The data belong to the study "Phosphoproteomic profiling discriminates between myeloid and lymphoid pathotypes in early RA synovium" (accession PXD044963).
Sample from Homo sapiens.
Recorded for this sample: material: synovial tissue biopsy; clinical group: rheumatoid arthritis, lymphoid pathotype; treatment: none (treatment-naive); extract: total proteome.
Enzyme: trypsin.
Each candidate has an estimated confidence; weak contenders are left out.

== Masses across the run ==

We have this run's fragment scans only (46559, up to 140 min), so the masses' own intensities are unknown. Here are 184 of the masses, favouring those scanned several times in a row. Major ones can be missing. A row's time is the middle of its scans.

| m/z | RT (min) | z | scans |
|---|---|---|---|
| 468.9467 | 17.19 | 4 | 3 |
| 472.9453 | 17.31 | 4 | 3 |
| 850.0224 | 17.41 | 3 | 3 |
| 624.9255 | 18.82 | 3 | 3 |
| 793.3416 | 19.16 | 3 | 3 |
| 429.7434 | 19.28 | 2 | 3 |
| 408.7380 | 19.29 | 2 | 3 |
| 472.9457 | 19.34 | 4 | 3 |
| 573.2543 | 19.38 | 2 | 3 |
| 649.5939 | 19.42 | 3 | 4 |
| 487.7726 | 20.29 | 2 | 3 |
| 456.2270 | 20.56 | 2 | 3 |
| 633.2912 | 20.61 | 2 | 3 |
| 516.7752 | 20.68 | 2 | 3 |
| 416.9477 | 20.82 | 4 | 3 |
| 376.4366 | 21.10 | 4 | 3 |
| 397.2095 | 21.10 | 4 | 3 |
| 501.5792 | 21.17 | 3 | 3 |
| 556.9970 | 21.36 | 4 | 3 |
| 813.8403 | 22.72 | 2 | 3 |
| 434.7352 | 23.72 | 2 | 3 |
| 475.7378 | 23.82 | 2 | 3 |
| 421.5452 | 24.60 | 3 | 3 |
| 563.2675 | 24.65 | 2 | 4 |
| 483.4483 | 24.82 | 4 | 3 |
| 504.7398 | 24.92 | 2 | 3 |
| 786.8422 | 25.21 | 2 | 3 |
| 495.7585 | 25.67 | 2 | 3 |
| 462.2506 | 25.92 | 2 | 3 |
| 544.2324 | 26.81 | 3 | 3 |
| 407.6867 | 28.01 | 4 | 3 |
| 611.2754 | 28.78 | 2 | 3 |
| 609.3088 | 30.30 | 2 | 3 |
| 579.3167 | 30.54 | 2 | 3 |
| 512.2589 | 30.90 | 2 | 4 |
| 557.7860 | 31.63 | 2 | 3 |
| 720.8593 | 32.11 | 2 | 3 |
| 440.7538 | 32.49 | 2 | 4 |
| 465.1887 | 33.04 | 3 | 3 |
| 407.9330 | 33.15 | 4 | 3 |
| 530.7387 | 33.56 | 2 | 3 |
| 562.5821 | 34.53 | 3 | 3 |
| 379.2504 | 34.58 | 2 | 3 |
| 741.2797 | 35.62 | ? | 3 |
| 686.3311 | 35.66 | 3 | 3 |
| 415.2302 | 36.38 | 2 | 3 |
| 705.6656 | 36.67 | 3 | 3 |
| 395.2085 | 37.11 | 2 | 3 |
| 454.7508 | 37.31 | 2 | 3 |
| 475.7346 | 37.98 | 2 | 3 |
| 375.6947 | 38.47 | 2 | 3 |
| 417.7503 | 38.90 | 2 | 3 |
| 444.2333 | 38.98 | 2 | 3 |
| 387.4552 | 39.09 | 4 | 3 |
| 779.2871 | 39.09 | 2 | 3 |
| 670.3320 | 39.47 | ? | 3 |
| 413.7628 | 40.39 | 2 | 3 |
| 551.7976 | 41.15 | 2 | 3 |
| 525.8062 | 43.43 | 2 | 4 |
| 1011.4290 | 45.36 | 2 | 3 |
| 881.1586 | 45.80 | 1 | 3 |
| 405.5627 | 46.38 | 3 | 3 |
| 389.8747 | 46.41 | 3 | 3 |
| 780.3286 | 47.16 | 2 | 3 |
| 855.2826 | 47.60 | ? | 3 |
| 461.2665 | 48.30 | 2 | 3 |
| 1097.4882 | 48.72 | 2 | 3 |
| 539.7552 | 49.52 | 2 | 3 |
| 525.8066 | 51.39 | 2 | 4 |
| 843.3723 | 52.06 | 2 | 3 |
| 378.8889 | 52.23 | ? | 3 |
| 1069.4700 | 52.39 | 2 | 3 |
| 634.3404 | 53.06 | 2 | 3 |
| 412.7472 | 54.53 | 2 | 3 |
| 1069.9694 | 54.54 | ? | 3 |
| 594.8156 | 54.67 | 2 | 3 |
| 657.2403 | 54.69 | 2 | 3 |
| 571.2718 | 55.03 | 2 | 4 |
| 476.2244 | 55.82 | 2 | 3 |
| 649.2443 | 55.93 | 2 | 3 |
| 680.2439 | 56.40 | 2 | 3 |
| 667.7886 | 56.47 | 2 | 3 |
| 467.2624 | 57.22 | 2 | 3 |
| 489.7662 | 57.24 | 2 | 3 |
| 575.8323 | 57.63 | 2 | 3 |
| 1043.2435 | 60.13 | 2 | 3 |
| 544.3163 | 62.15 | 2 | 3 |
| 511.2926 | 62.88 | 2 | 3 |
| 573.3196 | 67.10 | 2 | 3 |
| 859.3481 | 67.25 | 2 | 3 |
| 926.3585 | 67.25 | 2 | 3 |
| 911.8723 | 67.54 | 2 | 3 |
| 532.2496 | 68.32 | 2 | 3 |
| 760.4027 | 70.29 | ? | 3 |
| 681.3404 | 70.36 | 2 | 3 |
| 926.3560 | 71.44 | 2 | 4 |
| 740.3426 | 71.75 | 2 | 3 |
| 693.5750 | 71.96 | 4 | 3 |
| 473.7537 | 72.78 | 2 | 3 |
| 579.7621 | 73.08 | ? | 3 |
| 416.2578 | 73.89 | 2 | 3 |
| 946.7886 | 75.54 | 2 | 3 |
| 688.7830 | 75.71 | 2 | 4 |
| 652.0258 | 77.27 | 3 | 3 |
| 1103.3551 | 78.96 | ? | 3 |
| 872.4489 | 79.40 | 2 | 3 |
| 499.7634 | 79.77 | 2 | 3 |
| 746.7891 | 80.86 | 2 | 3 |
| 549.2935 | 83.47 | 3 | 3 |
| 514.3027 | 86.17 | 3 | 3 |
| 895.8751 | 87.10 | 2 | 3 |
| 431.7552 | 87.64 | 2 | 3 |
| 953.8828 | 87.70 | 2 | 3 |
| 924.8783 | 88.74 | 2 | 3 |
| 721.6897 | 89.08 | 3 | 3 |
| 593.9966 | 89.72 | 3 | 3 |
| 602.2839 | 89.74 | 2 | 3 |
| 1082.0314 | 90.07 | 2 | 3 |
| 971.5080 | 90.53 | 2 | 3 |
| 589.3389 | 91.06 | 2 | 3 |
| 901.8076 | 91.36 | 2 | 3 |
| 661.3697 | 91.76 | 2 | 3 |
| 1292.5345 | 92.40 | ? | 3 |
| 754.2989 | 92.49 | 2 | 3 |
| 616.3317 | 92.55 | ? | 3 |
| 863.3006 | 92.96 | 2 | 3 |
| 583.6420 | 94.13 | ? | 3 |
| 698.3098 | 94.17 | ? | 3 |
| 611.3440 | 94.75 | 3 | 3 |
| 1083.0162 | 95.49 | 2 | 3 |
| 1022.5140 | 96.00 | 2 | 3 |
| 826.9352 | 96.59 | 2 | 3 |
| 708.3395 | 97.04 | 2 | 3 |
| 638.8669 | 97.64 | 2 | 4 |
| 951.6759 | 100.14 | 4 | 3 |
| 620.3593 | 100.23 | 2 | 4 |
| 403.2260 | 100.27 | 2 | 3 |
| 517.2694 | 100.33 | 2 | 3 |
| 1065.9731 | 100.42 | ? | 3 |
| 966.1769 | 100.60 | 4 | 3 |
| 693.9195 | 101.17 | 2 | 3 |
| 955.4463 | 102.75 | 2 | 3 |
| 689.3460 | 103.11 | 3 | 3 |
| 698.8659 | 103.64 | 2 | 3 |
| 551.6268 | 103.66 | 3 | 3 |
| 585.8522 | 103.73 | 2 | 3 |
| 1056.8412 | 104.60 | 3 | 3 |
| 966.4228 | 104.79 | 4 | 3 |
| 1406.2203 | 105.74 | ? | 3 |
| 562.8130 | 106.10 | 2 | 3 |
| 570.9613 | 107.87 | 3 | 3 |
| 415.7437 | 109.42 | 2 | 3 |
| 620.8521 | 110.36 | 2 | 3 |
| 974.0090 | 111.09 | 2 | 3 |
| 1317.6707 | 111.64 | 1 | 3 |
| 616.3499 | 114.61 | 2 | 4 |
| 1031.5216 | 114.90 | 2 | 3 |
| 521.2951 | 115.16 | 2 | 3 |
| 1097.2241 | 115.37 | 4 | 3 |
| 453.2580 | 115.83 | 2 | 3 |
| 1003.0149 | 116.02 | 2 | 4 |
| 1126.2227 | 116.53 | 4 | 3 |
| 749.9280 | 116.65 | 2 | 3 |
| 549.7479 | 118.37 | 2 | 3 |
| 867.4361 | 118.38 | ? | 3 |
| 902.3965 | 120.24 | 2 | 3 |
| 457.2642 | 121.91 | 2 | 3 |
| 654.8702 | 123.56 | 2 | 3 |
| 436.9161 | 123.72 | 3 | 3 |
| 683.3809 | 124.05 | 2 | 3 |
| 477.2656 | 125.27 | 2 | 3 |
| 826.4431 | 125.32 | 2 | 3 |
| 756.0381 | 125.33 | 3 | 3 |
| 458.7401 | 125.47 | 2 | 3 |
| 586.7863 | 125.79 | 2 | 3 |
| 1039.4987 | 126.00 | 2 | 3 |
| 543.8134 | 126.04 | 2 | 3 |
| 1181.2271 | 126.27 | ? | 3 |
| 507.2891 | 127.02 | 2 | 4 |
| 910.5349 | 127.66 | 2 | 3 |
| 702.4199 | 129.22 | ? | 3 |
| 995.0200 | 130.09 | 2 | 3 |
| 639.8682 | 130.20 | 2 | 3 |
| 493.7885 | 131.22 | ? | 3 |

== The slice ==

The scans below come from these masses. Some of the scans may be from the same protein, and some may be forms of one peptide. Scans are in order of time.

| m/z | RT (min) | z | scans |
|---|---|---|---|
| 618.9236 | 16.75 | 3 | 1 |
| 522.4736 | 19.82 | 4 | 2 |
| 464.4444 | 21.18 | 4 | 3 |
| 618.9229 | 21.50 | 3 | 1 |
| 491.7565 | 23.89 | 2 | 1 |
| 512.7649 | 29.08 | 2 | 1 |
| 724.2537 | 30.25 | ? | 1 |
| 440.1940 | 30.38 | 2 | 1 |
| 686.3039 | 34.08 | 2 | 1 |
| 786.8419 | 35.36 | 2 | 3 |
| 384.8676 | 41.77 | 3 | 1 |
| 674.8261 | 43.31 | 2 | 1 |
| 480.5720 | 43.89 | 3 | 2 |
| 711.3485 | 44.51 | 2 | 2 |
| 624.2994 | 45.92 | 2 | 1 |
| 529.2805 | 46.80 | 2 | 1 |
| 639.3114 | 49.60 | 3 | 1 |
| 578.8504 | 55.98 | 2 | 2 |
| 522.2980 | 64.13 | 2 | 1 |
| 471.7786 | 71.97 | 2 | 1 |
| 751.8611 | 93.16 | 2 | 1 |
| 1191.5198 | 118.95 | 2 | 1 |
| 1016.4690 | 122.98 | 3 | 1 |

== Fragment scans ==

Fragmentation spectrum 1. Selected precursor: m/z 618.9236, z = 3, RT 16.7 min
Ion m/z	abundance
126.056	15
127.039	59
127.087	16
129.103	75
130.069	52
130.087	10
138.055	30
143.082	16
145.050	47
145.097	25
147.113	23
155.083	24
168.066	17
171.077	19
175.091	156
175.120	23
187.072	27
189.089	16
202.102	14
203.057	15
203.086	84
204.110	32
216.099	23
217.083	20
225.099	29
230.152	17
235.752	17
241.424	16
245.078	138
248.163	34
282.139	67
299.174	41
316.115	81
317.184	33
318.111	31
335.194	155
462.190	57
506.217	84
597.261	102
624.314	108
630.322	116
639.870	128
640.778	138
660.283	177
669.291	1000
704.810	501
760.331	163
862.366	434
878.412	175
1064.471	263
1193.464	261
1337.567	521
Candidate sequences:
- MADEAGSEADHE(-18.01)GTHSTK: 0.75
- MADEAGSEAD(-18.01)HEGTHSTK: 0.10
- something unlisted: 0.15
Localization is not certain.
Protein: Fibrinogen alpha chain (FGA, P02671)
Matched peaks for the leading candidate: 147.113 -> y1+ +K, 248.163 -> y2+ +T, 335.194 -> y3+ +S, 630.322 -> y6+ +GTH, 878.412 -> y8+ +HE(-18.01), 1064.471 -> y10+ +AD, 597.261 -> y11++ +E, 640.778 -> y12++ +S, 1337.567 -> y13+ +G, 669.291 -> y13++, 704.810 -> y14++ +A, 862.366 -> y17++ +ADE, 203.086 -> b2+ +MA, 318.111 -> b3+ +D, 129.103 -> y1-H2O+, 130.087 -> y1-NH3+, 230.152 -> y2-H2O+, 317.184 -> y3-H2O+, 660.283 -> y13-H2O++, 760.331 -> y15-H2O++, 175.091 -> a2+, 171.077 -> int. ST-H2O, 187.072 -> int. AD, 189.089 -> int. ST, 216.099 -> int. AGS, 217.083 -> int. SE, 225.099 -> int. HS, 245.078 -> int. DE, 316.115 -> int. ADE

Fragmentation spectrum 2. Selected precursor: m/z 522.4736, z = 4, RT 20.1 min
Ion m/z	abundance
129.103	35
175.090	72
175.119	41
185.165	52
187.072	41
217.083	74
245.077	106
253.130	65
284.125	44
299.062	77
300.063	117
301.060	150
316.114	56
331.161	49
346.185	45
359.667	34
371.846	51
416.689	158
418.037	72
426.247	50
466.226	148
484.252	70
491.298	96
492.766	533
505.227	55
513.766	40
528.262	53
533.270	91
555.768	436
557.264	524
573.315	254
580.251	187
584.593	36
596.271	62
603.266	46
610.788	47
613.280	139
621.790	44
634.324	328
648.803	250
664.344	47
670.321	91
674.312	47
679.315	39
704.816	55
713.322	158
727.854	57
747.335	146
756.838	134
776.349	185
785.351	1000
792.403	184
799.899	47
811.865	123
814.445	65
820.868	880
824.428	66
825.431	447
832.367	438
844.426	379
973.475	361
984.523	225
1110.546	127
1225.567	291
Candidate sequences:
- MADEAGSEADHEGTHSTK(+58.01)R: 0.40
- something unlisted: 0.60
Protein: Fibrinogen alpha chain (FGA, P02671), if the peptide is right
Matched peaks: 175.119 -> y1+ +R, 844.426 -> y7+, 973.475 -> y8+ +E, 1110.546 -> y9+ +H, 555.768 -> y9++, 1225.567 -> y10+ +D, 613.280 -> y10++, 648.803 -> y11++ +A, 713.322 -> y12++ +E, 756.838 -> y13++ +S, 785.351 -> y14++ +G, 820.868 -> y15++ +A, 704.816 -> y12-NH3++, 776.349 -> y14-H2O++, 811.865 -> y15-H2O++, 175.090 -> a2+, 187.072 -> int. AD, 217.083 -> int. SE, 245.077 -> int. DE, 316.114 -> int. ADE

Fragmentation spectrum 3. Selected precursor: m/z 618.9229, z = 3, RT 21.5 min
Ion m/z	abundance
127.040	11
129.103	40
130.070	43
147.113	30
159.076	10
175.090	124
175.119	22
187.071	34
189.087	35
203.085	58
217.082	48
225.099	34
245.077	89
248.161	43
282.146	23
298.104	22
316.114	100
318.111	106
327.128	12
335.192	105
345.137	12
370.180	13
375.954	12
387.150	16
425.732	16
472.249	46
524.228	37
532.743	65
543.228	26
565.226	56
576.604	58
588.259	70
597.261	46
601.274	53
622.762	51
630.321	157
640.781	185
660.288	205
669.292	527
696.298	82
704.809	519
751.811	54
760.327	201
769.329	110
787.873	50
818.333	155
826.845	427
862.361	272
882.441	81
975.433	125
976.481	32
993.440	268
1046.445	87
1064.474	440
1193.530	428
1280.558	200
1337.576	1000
Candidate sequences:
- MADEAGSEAD(-18.01)HEGTHSTK: 0.65
- MADEAGSEADHE(-18.01)GTHSTK: 0.25
Localization is not certain.
Protein: Fibrinogen alpha chain (FGA, P02671)
Matched peaks for the leading candidate: 147.113 -> y1+ +K, 248.161 -> y2+ +T, 335.192 -> y3+ +S, 472.249 -> y4+ +H, 630.321 -> y6+ +GT, 993.440 -> y9+ +D(-18.01)HE, 1064.474 -> y10+ +A, 532.743 -> y10++, 1193.530 -> y11+ +E, 597.261 -> y11++, 1280.558 -> y12+ +S, 640.781 -> y12++, 1337.576 -> y13+ +G, 669.292 -> y13++, 704.809 -> y14++ +A, 769.329 -> y15++ +E, 826.845 -> y16++ +D, 862.361 -> y17++ +A, 203.085 -> b2+ +MA, 318.111 -> b3+ +D, 129.103 -> y1-H2O+, 975.433 -> y9-H2O+, 524.228 -> y10-NH3++, 588.259 -> y11-H2O++, 660.288 -> y13-H2O++, 696.298 -> y14-NH3++, 760.327 -> y15-H2O++, 818.333 -> y16-NH3++, 175.090 -> a2+, 159.076 -> int. GT, 187.071 -> int. AD, 189.087 -> int. ST, 217.082 -> int. SE, 225.099 -> int. HS, 245.077 -> int. DE, 298.104 -> int. EAD(-18.01), 316.114 -> int. ADE, 387.150 -> int. ADEA

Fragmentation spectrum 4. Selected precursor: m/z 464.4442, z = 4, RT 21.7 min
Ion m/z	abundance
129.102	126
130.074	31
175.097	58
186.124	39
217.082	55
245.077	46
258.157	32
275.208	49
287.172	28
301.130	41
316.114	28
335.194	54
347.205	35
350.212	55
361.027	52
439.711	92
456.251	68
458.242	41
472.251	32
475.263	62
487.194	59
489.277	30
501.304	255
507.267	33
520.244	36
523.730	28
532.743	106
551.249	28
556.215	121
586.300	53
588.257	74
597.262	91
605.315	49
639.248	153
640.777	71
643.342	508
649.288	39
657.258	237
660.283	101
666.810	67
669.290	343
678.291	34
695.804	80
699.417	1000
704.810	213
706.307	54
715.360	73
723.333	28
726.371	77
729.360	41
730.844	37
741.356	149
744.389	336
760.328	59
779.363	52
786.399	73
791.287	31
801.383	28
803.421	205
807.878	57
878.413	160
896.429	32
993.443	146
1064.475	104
Candidate sequences:
- MADEAGSEADHE(-18.01)GTHSTK: 0.60
- MADEAGSEADHEGT(-18.01)HSTK: 0.30
- something unlisted: 0.10
Localization is not certain.
Protein: Fibrinogen alpha chain (FGA, P02671)
Matched peaks for the leading candidate: 335.194 -> y3+ +STK, 472.251 -> y4+ +H, 741.356 -> y7+ +E(-18.01)GT, 878.413 -> y8+ +H, 439.711 -> y8++, 993.443 -> y9+ +D, 1064.475 -> y10+ +A, 532.743 -> y10++, 597.262 -> y11++ +E, 640.777 -> y12++ +S, 669.290 -> y13++ +G, 704.810 -> y14++ +A, 791.287 -> b8+, 129.102 -> y1-H2O+, 723.333 -> y7-H2O+, 523.730 -> y10-H2O++, 588.257 -> y11-H2O++, 660.283 -> y13-H2O++, 695.804 -> y14-H2O++, 760.328 -> y15-H2O++, 316.114 -> int. ADE

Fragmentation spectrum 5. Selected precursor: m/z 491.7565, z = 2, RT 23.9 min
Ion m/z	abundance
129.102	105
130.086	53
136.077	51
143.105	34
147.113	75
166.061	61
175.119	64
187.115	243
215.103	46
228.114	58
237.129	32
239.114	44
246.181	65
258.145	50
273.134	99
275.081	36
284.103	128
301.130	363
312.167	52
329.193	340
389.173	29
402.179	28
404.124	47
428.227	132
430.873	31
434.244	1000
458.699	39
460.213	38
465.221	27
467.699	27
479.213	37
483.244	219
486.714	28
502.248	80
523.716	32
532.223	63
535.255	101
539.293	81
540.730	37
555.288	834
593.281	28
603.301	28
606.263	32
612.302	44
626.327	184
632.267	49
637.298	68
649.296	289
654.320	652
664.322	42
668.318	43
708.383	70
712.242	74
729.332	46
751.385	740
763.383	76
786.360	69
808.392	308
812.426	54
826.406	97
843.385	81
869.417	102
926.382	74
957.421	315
Candidate sequences:
- DVGRPQ(+0.98)PGR: 0.98
Protein: Transgelin-2 (TAGLN2, P37802)
Matched peaks: 175.119 -> y1+ +R, 329.193 -> y3+ +PG, 555.288 -> y5+ +PQ(+0.98), 434.244 -> y8++ +VGR, 215.103 -> b2+ +DV, 428.227 -> b4+ +GR, 654.320 -> b6+ +PQ(+0.98), 808.392 -> b8+ +PG, 312.167 -> y3-NH3+, 637.298 -> b6-NH3+, 626.327 -> a6+, 483.244 -> p-NH3++

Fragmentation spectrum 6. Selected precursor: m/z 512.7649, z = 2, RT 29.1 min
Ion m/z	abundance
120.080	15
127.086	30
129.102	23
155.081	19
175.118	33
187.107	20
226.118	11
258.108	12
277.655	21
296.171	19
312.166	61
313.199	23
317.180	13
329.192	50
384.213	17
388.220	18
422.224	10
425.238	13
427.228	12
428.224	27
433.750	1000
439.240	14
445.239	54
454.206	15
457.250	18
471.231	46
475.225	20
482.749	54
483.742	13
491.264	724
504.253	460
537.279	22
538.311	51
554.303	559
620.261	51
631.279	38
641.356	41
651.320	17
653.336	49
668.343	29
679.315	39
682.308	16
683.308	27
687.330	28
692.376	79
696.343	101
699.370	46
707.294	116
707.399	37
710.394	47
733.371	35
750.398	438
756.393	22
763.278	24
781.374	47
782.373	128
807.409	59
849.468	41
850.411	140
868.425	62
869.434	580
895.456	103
Relative to scan 5, the neutral mass is about 42.02 Da heavier. Shared peaks include that scan's y1+ and y3+. Moved by the same mass: scan 5's b6+ to 696.343, b8+ to 850.411.
Candidate sequences:
- (+43.01)-DVGRPQPGR: 0.75
- something unlisted: 0.25
Protein: Transgelin-2 (TAGLN2, P37802), if the peptide is right
Matched peaks: 175.118 -> y1+ +R, 329.192 -> y3+ +PG, 457.250 -> y4+ +Q, 554.303 -> y5+ +P, 277.655 -> y5++, 384.213 -> y7++ +GR, 433.750 -> y8++ +V, 258.108 -> b2+ +(+43.01)-DV, 471.231 -> b4+ +GR, 696.343 -> b6+ +PQ, 850.411 -> b8+ +PG, 312.166 -> y3-NH3+, 439.240 -> y4-H2O+, 537.279 -> y5-NH3+, 750.398 -> y7-NH3+, 849.468 -> y8-NH3+, 425.238 -> y8-NH3++, 454.206 -> b4-NH3+, 679.315 -> b6-NH3+, 668.343 -> a6+, 504.253 -> p-NH3++, 127.086 -> int. PG-CO, 155.081 -> int. PG, 226.118 -> int. PQ, 313.199 -> int. VGR

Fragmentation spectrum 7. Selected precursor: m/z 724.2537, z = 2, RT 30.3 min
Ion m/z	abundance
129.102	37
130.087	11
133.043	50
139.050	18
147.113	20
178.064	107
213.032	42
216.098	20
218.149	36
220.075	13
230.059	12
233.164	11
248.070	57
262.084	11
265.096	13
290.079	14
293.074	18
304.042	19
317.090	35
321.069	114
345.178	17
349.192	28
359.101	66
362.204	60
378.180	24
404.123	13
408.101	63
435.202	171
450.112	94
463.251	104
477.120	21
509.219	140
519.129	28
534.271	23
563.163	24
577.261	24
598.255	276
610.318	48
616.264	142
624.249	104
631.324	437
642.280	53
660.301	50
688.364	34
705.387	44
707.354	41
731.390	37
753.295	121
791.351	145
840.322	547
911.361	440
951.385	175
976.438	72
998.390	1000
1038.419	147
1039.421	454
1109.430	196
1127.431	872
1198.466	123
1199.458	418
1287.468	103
Candidate sequences:
- C(+57.02)C(+57.02)ESASEDC(+57.02)MAK: 0.99
Protein: Vitamin D-binding protein (GC, P02774)
Matched peaks: 147.113 -> y1+ +K, 218.149 -> y2+ +A, 349.192 -> y3+ +M, 509.219 -> y4+ +C(+57.02), 624.249 -> y5+ +D, 753.295 -> y6+ +E, 840.322 -> y7+ +S, 911.361 -> y8+ +A, 998.390 -> y9+ +S, 1127.431 -> y10+ +E, 1287.468 -> y11+ +C(+57.02), 321.069 -> b2+ +C(+57.02)C(+57.02), 450.112 -> b3+ +E, 129.102 -> y1-H2O+, 130.087 -> y1-NH3+, 1109.430 -> y10-H2O+, 519.129 -> b4-H2O+, 133.043 -> a1+, 293.074 -> a2+, 262.084 -> int. C(+57.02)E-CO, 290.079 -> int. C(+57.02)E
Another precursor seems to contribute: SC(+57.02)C(+57.02)SC(+57.02)C(+57.02)PVGC(+57.02)AK, charge 2, m/z 723.26; its peaks: 248.070 -> b2+, 378.180 -> y3+, 408.101 -> b3+, 435.202 -> y4+, 534.271 -> y5+, 631.324 -> y6+, 791.351 -> y7+, 951.385 -> y8+, 1038.419 -> y9+

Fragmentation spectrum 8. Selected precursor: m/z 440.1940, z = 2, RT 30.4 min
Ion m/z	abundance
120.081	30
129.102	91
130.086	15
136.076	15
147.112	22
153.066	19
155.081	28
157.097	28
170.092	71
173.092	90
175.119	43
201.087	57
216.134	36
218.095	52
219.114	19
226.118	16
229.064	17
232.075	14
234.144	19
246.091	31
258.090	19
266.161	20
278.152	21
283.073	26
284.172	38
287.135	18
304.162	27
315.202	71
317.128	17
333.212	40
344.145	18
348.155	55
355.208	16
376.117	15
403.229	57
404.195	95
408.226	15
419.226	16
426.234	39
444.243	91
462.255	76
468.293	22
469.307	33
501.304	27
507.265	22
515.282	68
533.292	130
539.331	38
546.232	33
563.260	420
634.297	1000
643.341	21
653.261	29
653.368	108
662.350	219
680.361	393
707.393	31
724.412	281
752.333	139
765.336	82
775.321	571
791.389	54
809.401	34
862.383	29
Candidate sequences:
- NMAC(+57.02)VQ(+0.98)R: 0.99
Protein: Transgelin-2 (TAGLN2, P37802)
Matched peaks: 175.119 -> y1+ +R, 304.162 -> y2+ +Q(+0.98), 403.229 -> y3+ +V, 563.260 -> y4+ +C(+57.02), 634.297 -> y5+ +A, 765.336 -> y6+ +M, 246.091 -> b2+ +NM, 317.128 -> b3+ +A, 287.135 -> y2-NH3+, 546.232 -> y4-NH3+, 229.064 -> b2-NH3+, 218.095 -> a2+

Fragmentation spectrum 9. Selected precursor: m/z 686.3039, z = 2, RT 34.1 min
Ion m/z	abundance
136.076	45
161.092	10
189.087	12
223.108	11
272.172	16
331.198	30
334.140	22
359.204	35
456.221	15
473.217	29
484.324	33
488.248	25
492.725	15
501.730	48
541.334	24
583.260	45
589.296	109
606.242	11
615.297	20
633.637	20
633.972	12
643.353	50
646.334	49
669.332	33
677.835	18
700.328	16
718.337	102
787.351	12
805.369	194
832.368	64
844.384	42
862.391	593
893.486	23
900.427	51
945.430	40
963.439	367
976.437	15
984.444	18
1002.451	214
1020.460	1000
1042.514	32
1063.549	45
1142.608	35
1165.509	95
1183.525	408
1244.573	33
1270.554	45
Candidate sequences:
- TSYGTGSETESPR: 0.99
Protein: Fibrinogen alpha chain (FGA, P02671)
Matched peaks: 272.172 -> y2+ +PR, 359.204 -> y3+ +S, 488.248 -> y4+ +E, 589.296 -> y5+ +T, 718.337 -> y6+ +E, 805.369 -> y7+ +S, 862.391 -> y8+ +G, 963.439 -> y9+ +T, 1020.460 -> y10+ +G, 1183.525 -> y11+ +Y, 1270.554 -> y12+ +S, 189.087 -> b2+ +TS, 700.328 -> y6-H2O+, 844.384 -> y8-H2O+, 945.430 -> y9-H2O+, 473.217 -> y9-H2O++, 1002.451 -> y10-H2O+, 501.730 -> y10-H2O++, 1165.509 -> y11-H2O+, 583.260 -> y11-H2O++, 334.140 -> b3-H2O+, 161.092 -> a2+, 136.076 -> imm. Y

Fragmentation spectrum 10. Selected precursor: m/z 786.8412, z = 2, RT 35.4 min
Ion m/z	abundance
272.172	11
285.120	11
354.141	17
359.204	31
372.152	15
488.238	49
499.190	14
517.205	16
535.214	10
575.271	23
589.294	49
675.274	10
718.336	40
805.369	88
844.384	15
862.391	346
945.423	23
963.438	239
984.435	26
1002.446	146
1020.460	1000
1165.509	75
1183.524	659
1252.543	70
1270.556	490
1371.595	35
Against scan 9, the neutral mass is about 201.07 Da heavier. Recurring here: scan 9's y5+, y6+, y7+, y8+, y9+, y10+, y11+ and y12+.
Candidate sequences:
- GGSTSYGTGSETESPR: 0.99
Protein: Fibrinogen alpha chain (FGA, P02671)
Matched peaks: 272.172 -> y2+ +PR, 359.204 -> y3+ +S, 589.294 -> y5+ +TE, 718.336 -> y6+ +E, 805.369 -> y7+ +S, 862.391 -> y8+ +G, 963.438 -> y9+ +T, 1020.460 -> y10+ +G, 1183.524 -> y11+ +Y, 1270.556 -> y12+ +S, 1371.595 -> y13+ +T, 844.384 -> y8-H2O+, 945.423 -> y9-H2O+, 1002.446 -> y10-H2O+, 1165.509 -> y11-H2O+, 1252.543 -> y12-H2O+, 285.120 -> b4-H2O+, 372.152 -> b5-H2O+, 535.214 -> b6-H2O+

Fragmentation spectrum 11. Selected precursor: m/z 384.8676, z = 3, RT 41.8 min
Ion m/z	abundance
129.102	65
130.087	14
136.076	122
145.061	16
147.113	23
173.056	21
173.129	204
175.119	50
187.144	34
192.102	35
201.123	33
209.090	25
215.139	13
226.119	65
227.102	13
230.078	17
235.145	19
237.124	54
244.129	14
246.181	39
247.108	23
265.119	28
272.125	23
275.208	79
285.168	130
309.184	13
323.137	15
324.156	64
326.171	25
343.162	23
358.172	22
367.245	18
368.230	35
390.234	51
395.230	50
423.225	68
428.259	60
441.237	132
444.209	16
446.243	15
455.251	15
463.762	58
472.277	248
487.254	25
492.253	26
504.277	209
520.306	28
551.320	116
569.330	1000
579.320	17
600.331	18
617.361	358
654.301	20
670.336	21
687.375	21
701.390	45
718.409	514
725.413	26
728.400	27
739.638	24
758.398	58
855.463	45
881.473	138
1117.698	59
Candidate sequences:
- DGVYTLNDKK: 0.99
Protein: Haptoglobin (HP, P00738) (or a close relative)
Matched peaks: 147.113 -> y1+ +K, 275.208 -> y2+ +K, 390.234 -> y3+ +D, 504.277 -> y4+ +N, 617.361 -> y5+ +L, 309.184 -> y5++, 718.409 -> y6+ +T, 881.473 -> y7+ +Y, 441.237 -> y7++, 173.056 -> b2+ +DG, 272.125 -> b3+ +V, 129.102 -> y1-H2O+, 130.087 -> y1-NH3+, 487.254 -> y4-NH3+, 600.331 -> y5-NH3+, 145.061 -> a2+, 244.129 -> a3+, 343.162 -> int. LND, 358.172 -> int. NDK, 444.209 -> int. TLND, 136.076 -> imm. Y

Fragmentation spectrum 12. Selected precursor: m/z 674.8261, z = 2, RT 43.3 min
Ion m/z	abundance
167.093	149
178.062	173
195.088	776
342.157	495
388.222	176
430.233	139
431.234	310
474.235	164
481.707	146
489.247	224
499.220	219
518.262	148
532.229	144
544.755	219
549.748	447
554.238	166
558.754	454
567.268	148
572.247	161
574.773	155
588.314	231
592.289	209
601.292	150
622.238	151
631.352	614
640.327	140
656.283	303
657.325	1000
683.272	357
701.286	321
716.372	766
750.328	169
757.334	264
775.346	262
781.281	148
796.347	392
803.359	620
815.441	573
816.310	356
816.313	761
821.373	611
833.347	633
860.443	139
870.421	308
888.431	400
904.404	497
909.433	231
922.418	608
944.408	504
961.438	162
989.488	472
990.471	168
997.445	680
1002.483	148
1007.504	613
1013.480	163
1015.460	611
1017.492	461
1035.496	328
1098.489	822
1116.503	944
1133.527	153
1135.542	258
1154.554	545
Candidate sequences:
- GHFTEEDKATIT: 0.90
Protein: Hemoglobin subunit gamma-2 (HBG2, P69892) (or a close relative)
Matched peaks: 1007.504 -> y9+, 1154.554 -> y10+ +F, 195.088 -> b2+ +GH, 342.157 -> b3+ +F, 572.247 -> b5+ +TE, 701.286 -> b6+ +E, 816.313 -> b7+ +D, 944.408 -> b8+ +K, 1015.460 -> b9+ +A, 1116.503 -> b10+ +T, 558.754 -> b10++, 888.431 -> y8-H2O+, 989.488 -> y9-H2O+, 990.471 -> y9-NH3+, 554.238 -> b5-H2O+, 683.272 -> b6-H2O+, 997.445 -> b9-H2O+, 499.220 -> b9-H2O++, 1098.489 -> b10-H2O+, 549.748 -> b10-H2O++, 167.093 -> a2+

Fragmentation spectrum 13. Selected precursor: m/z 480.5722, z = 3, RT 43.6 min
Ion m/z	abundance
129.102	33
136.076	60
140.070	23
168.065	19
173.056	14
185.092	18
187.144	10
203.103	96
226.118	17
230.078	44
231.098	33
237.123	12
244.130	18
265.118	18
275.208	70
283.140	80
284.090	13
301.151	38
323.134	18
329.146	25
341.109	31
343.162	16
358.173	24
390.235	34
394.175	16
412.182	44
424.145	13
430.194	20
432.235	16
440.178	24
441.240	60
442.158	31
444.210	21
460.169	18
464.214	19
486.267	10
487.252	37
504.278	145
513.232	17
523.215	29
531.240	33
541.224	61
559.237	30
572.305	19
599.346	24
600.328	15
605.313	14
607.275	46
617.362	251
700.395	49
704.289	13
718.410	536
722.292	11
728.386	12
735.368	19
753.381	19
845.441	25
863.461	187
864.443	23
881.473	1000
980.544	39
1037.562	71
Against scan 11, the neutral mass is about 287.11 Da heavier. Recurring here: scan 11's y2+, y3+, y4+, y5+, y6+, y7+ and y7++. Shifted by that mass: scan 11's b2+ to 460.169 (b5+ here), b3+ to 559.237 (b6+ here).
Candidate sequences:
- TEGDGVYTLNDKK: 0.99
Protein: Haptoglobin (HP, P00738) (or a close relative)
Matched peaks: 275.208 -> y2+ +KK, 390.235 -> y3+ +D, 504.278 -> y4+ +N, 617.362 -> y5+ +L, 718.410 -> y6+ +T, 881.473 -> y7+ +Y, 441.240 -> y7++, 980.544 -> y8+ +V, 1037.562 -> y9+ +G, 605.313 -> y11++ +GD, 231.098 -> b2+ +TE, 460.169 -> b5+ +GDG, 559.237 -> b6+ +V, 129.102 -> y1-H2O+, 486.267 -> y4-H2O+, 487.252 -> y4-NH3+, 244.130 -> y4-NH3++, 599.346 -> y5-H2O+, 700.395 -> y6-H2O+, 863.461 -> y7-H2O+, 864.443 -> y7-NH3+, 432.235 -> y7-H2O++, 442.158 -> b5-H2O+, 541.224 -> b6-H2O+, 704.289 -> b7-H2O+, 203.103 -> a2+, 531.240 -> a6+, 173.056 -> int. GD, 230.078 -> int. ND, 237.123 -> int. YT-CO, 265.118 -> int. YT, 329.146 -> int. GDGV, 343.162 -> int. LND, 358.173 -> int. NDK, 444.210 -> int. TLND, 136.076 -> imm. Y

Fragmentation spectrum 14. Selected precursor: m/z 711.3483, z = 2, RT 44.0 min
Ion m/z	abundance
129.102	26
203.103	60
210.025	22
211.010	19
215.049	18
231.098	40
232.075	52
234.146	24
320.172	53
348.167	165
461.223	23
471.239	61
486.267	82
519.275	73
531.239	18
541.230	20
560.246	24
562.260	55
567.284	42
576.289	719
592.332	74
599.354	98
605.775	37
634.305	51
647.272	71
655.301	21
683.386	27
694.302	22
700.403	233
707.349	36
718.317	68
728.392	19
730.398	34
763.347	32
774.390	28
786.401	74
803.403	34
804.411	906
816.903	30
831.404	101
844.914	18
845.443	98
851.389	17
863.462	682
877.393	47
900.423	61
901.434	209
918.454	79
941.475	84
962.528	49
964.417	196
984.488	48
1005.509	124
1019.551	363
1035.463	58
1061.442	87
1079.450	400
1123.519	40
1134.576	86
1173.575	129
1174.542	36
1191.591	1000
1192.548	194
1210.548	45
Candidate sequences: unknown

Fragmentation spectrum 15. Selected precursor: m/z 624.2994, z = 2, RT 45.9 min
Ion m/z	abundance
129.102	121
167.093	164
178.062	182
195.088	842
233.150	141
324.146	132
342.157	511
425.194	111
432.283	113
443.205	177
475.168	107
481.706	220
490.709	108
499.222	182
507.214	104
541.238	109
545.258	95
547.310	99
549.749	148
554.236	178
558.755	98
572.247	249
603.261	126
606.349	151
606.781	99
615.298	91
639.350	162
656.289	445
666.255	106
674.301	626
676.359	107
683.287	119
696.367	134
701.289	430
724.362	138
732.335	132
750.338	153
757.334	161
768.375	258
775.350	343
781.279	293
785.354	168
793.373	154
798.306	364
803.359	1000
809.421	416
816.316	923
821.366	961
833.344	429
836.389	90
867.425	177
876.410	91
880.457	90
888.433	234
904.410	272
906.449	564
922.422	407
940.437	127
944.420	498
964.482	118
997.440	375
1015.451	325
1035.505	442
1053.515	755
Against scan 12, the neutral mass is about 101.05 Da lighter. Shared peaks include that scan's b2+, b3+, b5+, b6+, b7+, b8+, b9+ and b10++. Shifted by that mass: scan 12's y9+ to 906.449 (y8+ here), y10+ to 1053.515 (y9+ here).
Candidate sequences:
- GHFTEEDKATI: 0.99
Protein: Hemoglobin subunit gamma-2 (HBG2, P69892) (or a close relative)
Matched peaks: 233.150 -> y2+ +TI, 432.283 -> y4+ +KA, 547.310 -> y5+ +D, 676.359 -> y6+ +E, 906.449 -> y8+ +TE, 1053.515 -> y9+ +F, 195.088 -> b2+ +GH, 342.157 -> b3+ +F, 443.205 -> b4+ +T, 572.247 -> b5+ +E, 701.289 -> b6+ +E, 816.316 -> b7+ +D, 944.420 -> b8+ +K, 1015.451 -> b9+ +A, 558.755 -> b10++ +T, 888.433 -> y8-H2O+, 1035.505 -> y9-H2O+, 324.146 -> b3-H2O+, 425.194 -> b4-H2O+, 554.236 -> b5-H2O+, 683.287 -> b6-H2O+, 798.306 -> b7-H2O+, 997.440 -> b9-H2O+, 499.222 -> b9-H2O++, 549.749 -> b10-H2O++, 167.093 -> a2+, 615.298 -> p-H2O++, 475.168 -> int. TEED

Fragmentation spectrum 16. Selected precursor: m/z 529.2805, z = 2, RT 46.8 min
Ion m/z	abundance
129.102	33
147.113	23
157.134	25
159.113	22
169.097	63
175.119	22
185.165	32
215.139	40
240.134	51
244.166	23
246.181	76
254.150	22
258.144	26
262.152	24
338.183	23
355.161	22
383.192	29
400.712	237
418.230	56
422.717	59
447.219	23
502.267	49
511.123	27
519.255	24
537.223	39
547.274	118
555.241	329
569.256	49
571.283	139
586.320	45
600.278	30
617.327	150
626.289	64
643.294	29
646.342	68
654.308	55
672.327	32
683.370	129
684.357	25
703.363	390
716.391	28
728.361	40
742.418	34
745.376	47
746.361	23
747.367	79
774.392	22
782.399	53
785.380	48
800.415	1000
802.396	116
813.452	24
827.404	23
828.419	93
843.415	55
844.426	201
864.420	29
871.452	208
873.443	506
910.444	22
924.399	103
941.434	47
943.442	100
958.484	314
Candidate sequences:
- VSAPGVQ(+0.98)GDVK: 0.99
Protein: Neuroblast differentiation-associated protein AHNAK (AHNAK, Q09666)
Matched peaks: 147.113 -> y1+ +K, 246.181 -> y2+ +V, 418.230 -> y4+ +GD, 547.274 -> y5+ +Q(+0.98), 646.342 -> y6+ +V, 703.363 -> y7+ +G, 800.415 -> y8+ +P, 400.712 -> y8++, 871.452 -> y9+ +A, 958.484 -> y10+ +S, 258.144 -> b3+ +VSA, 129.102 -> y1-H2O+, 782.399 -> y8-H2O+, 169.097 -> b2-H2O+, 240.134 -> b3-H2O+, 159.113 -> a2+, 254.150 -> int. PGV, 383.192 -> int. PGVQ(+0.98), 555.241 -> int. PGVQ(+0.98)GD

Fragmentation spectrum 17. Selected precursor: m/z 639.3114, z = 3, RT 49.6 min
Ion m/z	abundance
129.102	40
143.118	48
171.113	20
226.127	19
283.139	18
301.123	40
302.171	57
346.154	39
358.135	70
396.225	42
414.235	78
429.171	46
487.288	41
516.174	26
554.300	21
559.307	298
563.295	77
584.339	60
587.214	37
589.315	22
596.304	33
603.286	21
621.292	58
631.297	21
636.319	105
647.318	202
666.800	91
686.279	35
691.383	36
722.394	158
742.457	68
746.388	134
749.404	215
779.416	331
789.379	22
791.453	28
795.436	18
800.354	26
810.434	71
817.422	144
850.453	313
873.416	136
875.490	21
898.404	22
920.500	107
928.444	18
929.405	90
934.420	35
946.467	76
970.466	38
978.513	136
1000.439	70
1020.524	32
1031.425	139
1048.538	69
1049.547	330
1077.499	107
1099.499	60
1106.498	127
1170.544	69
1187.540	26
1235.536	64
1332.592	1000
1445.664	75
Candidate sequences:
- AVGDKLPEC(+57.02)EAVC(+57.02)GKPK(+58.01): 0.25
- AVGDKLPEC(+57.02)EAVC(+57.02)GK(+58.01)PK: 0.20
- something unlisted: 0.55
Localization is not certain.
Protein: Haptoglobin (HP, P00738) (or a close relative), if the peptide is right
Matched peaks for the leading candidate: 302.171 -> y2+ +PK(+58.01), 487.288 -> y4+ +GK, 647.318 -> y5+ +C(+57.02), 746.388 -> y6+ +V, 817.422 -> y7+ +A, 946.467 -> y8+ +E, 1106.498 -> y9+ +C(+57.02), 1235.536 -> y10+ +E, 1332.592 -> y11+ +P, 666.800 -> y11++, 1445.664 -> y12+ +L, 873.416 -> y15++ +GDK, 171.113 -> b2+ +AV, 584.339 -> b6+, 810.434 -> b8+ +PE, 970.466 -> b9+ +C(+57.02), 1099.499 -> b10+ +E, 1170.544 -> b11+ +A, 143.118 -> a2+, 346.154 -> int. C(+57.02)GK, 414.235 -> int. GDKL, 516.174 -> int. PEC(+57.02)E, 587.214 -> int. PEC(+57.02)EA, 686.279 -> int. PEC(+57.02)EAV

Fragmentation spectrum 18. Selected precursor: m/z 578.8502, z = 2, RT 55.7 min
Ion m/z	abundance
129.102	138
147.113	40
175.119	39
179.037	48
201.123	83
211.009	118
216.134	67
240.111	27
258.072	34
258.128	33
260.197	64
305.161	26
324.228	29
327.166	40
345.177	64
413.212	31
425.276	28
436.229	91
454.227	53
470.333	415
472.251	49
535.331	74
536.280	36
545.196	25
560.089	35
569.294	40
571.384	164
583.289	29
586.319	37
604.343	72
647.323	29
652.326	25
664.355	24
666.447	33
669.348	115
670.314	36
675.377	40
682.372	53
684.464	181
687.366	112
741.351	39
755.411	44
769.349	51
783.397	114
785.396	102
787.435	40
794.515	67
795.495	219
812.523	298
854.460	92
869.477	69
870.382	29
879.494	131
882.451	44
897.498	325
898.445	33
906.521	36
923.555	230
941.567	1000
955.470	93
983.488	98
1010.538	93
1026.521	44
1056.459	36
Candidate sequences:
- SKEQLTPLIK: 0.99
Protein: Apolipoprotein A-II (APOA2, P02652)
Matched peaks: 147.113 -> y1+ +K, 260.197 -> y2+ +I, 470.333 -> y4+ +PL, 571.384 -> y5+ +T, 684.464 -> y6+ +L, 812.523 -> y7+ +Q, 941.567 -> y8+ +E, 535.331 -> y9++ +K, 216.134 -> b2+ +SK, 345.177 -> b3+ +E, 586.319 -> b5+ +QL, 687.366 -> b6+ +T, 897.498 -> b8+ +PL, 129.102 -> y1-H2O+, 794.515 -> y7-H2O+, 795.495 -> y7-NH3+, 923.555 -> y8-H2O+, 327.166 -> b3-H2O+, 569.294 -> b5-NH3+, 879.494 -> b8-H2O+, 324.228 -> int. PLI, 425.276 -> int. LTPL

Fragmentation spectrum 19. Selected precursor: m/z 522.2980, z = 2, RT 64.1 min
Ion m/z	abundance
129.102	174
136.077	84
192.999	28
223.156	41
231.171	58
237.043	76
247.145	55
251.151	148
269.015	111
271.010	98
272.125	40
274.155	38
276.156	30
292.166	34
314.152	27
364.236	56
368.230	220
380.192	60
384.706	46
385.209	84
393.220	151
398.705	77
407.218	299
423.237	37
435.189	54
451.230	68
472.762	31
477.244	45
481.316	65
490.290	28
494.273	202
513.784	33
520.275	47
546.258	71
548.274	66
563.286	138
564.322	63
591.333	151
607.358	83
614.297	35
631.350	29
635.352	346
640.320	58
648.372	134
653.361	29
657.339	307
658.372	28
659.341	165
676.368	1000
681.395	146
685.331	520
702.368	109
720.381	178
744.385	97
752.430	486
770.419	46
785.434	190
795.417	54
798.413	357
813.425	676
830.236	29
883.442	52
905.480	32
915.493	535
Candidate sequences:
- KYAAELHLV: 0.99
Protein: Carbonic anhydrase 2 (CA2, P00918) (or a close relative)
Matched peaks: 231.171 -> y2+ +LV, 368.230 -> y3+ +H, 481.316 -> y4+ +L, 681.395 -> y6+ +AE, 752.430 -> y7+ +A, 915.493 -> y8+ +Y, 292.166 -> b2+ +KY, 563.286 -> b5+ +AAE, 676.368 -> b6+ +L, 813.425 -> b7+ +H, 407.218 -> b7++, 274.155 -> b2-H2O+, 546.258 -> b5-NH3+, 659.341 -> b6-NH3+, 795.417 -> b7-H2O+, 398.705 -> b7-NH3++, 648.372 -> a6+, 785.434 -> a7+, 513.784 -> p-NH3++, 223.156 -> int. LH-CO, 251.151 -> int. LH, 272.125 -> int. AAE, 364.236 -> int. LHL, 380.192 -> int. ELH, 385.209 -> int. AAEL, 435.189 -> int. YAAE, 451.230 -> int. AELH, 136.077 -> imm. Y

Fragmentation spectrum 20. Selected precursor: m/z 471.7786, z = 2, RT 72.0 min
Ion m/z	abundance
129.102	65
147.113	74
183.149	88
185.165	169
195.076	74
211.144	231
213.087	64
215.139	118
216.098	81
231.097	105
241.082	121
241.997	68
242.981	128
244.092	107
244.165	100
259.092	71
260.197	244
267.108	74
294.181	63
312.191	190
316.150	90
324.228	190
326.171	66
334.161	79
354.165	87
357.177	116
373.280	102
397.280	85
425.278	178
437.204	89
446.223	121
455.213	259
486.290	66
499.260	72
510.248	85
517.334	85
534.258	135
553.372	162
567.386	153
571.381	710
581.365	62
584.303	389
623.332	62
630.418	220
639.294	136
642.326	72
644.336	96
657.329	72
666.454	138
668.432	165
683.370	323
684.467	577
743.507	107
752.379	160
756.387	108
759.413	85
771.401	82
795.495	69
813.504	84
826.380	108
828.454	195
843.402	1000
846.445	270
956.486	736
Compared with scan 18, this peptide measures about 214.14 Da lighter. Recurring here: scan 18's y1+, y2+, y5+ and y6+.
Candidate sequences:
- EQ(+0.98)LTPLIK: 0.98
Protein: Apolipoprotein A-II (APOA2, P02652)
Matched peaks: 147.113 -> y1+ +K, 260.197 -> y2+ +I, 373.280 -> y3+ +L, 571.381 -> y5+ +TP, 684.467 -> y6+ +L, 813.504 -> y7+ +Q(+0.98), 259.092 -> b2+ +EQ(+0.98), 129.102 -> y1-H2O+, 553.372 -> y5-H2O+, 666.454 -> y6-H2O+, 795.495 -> y7-H2O+, 241.082 -> b2-H2O+, 354.165 -> b3-H2O+, 455.213 -> b4-H2O+, 231.097 -> a2+, 294.181 -> int. LTP-H2O, 312.191 -> int. LTP, 324.228 -> int. PLI, 425.278 -> int. LTPL

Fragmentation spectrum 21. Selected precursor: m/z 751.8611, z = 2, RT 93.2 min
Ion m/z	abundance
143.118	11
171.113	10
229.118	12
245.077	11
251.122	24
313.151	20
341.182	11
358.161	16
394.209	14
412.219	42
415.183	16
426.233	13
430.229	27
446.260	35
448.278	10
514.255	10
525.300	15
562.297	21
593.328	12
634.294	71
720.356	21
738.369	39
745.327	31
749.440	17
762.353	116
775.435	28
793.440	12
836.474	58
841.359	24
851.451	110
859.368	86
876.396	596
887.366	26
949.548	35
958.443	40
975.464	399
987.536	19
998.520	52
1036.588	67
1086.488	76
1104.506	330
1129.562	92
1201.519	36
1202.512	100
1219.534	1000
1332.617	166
Candidate sequences:
- GLIDEVNQD(-18.01)FTNR: 0.70
- GLIDEVNQDFT(-18.01)NR: 0.15
- something unlisted: 0.15
Localization is not certain.
Protein: Fibrinogen alpha chain (FGA, P02671)
Matched peaks for the leading candidate: 634.294 -> y5+, 762.353 -> y6+ +Q, 876.396 -> y7+ +N, 975.464 -> y8+ +V, 1104.506 -> y9+ +E, 1219.534 -> y10+ +D, 1332.617 -> y11+ +I, 171.113 -> b2+ +GL, 745.327 -> y6-NH3+, 859.368 -> y7-NH3+, 958.443 -> y8-NH3+, 1086.488 -> y9-H2O+, 1201.519 -> y10-H2O+, 1202.512 -> y10-NH3+, 143.118 -> a2+, 229.118 -> int. ID, 245.077 -> int. DE, 358.161 -> int. IDE

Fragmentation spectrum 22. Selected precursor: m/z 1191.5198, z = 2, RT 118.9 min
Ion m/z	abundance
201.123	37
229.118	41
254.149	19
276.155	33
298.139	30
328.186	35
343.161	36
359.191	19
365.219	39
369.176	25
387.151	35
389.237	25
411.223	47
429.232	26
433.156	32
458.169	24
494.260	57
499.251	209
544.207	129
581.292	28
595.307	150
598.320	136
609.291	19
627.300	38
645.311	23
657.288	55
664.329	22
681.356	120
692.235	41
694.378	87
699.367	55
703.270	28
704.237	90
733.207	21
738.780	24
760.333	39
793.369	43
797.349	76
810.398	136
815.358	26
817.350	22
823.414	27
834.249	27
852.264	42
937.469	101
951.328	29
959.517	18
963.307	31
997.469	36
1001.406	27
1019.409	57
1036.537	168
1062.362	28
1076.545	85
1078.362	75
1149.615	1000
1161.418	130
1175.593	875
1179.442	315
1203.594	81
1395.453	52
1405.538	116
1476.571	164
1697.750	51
Candidate sequences:
- EVVTSEDGSDC(+57.02)PEAMDLGTLSGI: 0.99
Protein: Fibrinogen alpha chain (FGA, P02671)
Matched peaks: 276.155 -> y3+ +SGI, 389.237 -> y4+ +L, 1203.594 -> y12+, 229.118 -> b2+ +EV, 328.186 -> b3+ +V, 429.232 -> b4+ +T, 645.311 -> b6+ +SE, 760.333 -> b7+ +D, 817.350 -> b8+ +G, 1019.409 -> b10+ +SD, 1179.442 -> b11+ +C(+57.02), 1405.538 -> b13+ +PE, 1476.571 -> b14+ +A, 411.223 -> b4-H2O+, 627.300 -> b6-H2O+, 1001.406 -> b10-H2O+, 1161.418 -> b11-H2O+, 201.123 -> a2+, 298.139 -> int. PEA, 359.191 -> int. GTLS, 433.156 -> int. TSED, 458.169 -> int. C(+57.02)PEA, 544.207 -> int. PEAMD, 657.288 -> int. PEAMDL

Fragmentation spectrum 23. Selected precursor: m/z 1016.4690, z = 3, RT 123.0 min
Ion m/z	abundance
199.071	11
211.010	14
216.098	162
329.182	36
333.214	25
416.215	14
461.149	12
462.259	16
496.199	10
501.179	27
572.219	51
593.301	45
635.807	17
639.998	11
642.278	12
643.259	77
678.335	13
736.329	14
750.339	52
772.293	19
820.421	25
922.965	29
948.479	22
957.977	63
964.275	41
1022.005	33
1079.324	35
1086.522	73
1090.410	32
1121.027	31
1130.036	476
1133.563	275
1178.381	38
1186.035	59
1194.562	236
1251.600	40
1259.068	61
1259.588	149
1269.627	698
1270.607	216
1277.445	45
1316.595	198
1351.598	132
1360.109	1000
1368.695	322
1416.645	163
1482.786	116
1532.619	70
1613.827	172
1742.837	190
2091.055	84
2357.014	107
Candidate sequences:
- TNISDEESEQATEMLVHNAQNLMQ(+0.98)SVK: 0.98
Protein: Vinculin (VCL, P18206)
Matched peaks: 333.214 -> y3+ +SVK, 462.259 -> y4+ +Q(+0.98), 593.301 -> y5+ +M, 820.421 -> y7+ +NL, 948.479 -> y8+ +Q, 1133.563 -> y10+ +NA, 1270.607 -> y11+ +H, 635.807 -> y11++, 1482.786 -> y13+ +LV, 1613.827 -> y14+ +M, 1742.837 -> y15+ +E, 957.977 -> y17++ +AT, 1022.005 -> y18++ +Q, 1086.522 -> y19++ +E, 1130.036 -> y20++ +S, 1194.562 -> y21++ +E, 1259.068 -> y22++ +E, 1316.595 -> y23++ +D, 1360.109 -> y24++ +S, 1416.645 -> y25++ +I, 216.098 -> b2+ +TN, 329.182 -> b3+ +I, 416.215 -> b4+ +S, 1121.027 -> y20-H2O++, 1186.035 -> y21-NH3++, 1351.598 -> y24-NH3++, 199.071 -> b2-NH3+, 642.278 -> b6-H2O+, 643.259 -> b6-NH3+, 772.293 -> b7-NH3+, 461.149 -> int. SDEE

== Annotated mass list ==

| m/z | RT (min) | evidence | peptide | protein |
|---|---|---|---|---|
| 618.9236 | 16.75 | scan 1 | MADEAGSEADHE(-18.01)GTHSTK (site uncertain) | FGA |
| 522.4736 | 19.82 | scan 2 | MADEAGSEADHEGTHSTK(+58.01)R (only a guess) | FGA, if the peptide is right |
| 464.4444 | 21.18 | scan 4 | MADEAGSEADHE(-18.01)GTHSTK (site uncertain) | FGA |
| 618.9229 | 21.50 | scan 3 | MADEAGSEAD(-18.01)HEGTHSTK (site uncertain) | FGA |
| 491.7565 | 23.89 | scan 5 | DVGRPQ(+0.98)PGR | TAGLN2 |
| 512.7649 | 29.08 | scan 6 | (+43.01)-DVGRPQPGR (uncertain) | TAGLN2, if the peptide is right |
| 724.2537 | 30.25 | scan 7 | C(+57.02)C(+57.02)ESASEDC(+57.02)MAK | GC |
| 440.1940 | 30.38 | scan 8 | NMAC(+57.02)VQ(+0.98)R | TAGLN2 |
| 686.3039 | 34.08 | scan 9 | TSYGTGSETESPR | FGA |
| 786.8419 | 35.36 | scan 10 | GGSTSYGTGSETESPR | FGA |
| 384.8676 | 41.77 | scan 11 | DGVYTLNDKK | HP (or a close relative) |
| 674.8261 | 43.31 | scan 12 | GHFTEEDKATIT | HBG2 (or a close relative) |
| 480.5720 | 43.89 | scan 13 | TEGDGVYTLNDKK | HP (or a close relative) |
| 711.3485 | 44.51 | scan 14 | unlabelled | - |
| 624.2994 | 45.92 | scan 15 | GHFTEEDKATI | HBG2 (or a close relative) |
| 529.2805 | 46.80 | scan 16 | VSAPGVQ(+0.98)GDVK | AHNAK |
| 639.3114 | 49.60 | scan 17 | AVGDKLPEC(+57.02)EAVC(+57.02)GKPK(+58.01) (only a guess) | HP (or a close relative), if the peptide is right |
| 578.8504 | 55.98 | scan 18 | SKEQLTPLIK | APOA2 |
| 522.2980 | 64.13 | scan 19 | KYAAELHLV | CA2 (or a close relative) |
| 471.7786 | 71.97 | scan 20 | EQ(+0.98)LTPLIK | APOA2 |
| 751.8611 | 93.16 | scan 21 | GLIDEVNQD(-18.01)FTNR (site uncertain) | FGA |
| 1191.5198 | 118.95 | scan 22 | EVVTSEDGSDC(+57.02)PEAMDLGTLSGI | FGA |
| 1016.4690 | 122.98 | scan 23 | TNISDEESEQATEMLVHNAQNLMQ(+0.98)SVK | VCL |

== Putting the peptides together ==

- Scans 1, 3, 4, 9, 10, 21 and 22: 5 peptides of Fibrinogen alpha chain (FGA, P02671). These scans cover residues 72-84, 272-287, 481-503 and 603-620 of its 866 residues. Scan 2 may belong here too.
- Scans 5 and 8: 2 peptides of Transgelin-2 (TAGLN2, P37802). These scans cover residues 41-49 and 121-127 of its 199 residues. Scan 6 may belong here too.
- Scans 11 and 13: 2 peptides of Haptoglobin (HP, P00738). These scans cover residues 60-72 of its 406 residues. Each could also come from a close relative. Scan 17 may belong here too.
- Scans 12 and 15: 2 peptides of Hemoglobin subunit gamma-2 (HBG2, P69892). These scans cover residues 2-13 of its 147 residues. Each could also come from a close relative.
- Scans 18 and 20: 2 peptides of Apolipoprotein A-II (APOA2, P02652). These scans cover residues 68-77 of its 100 residues.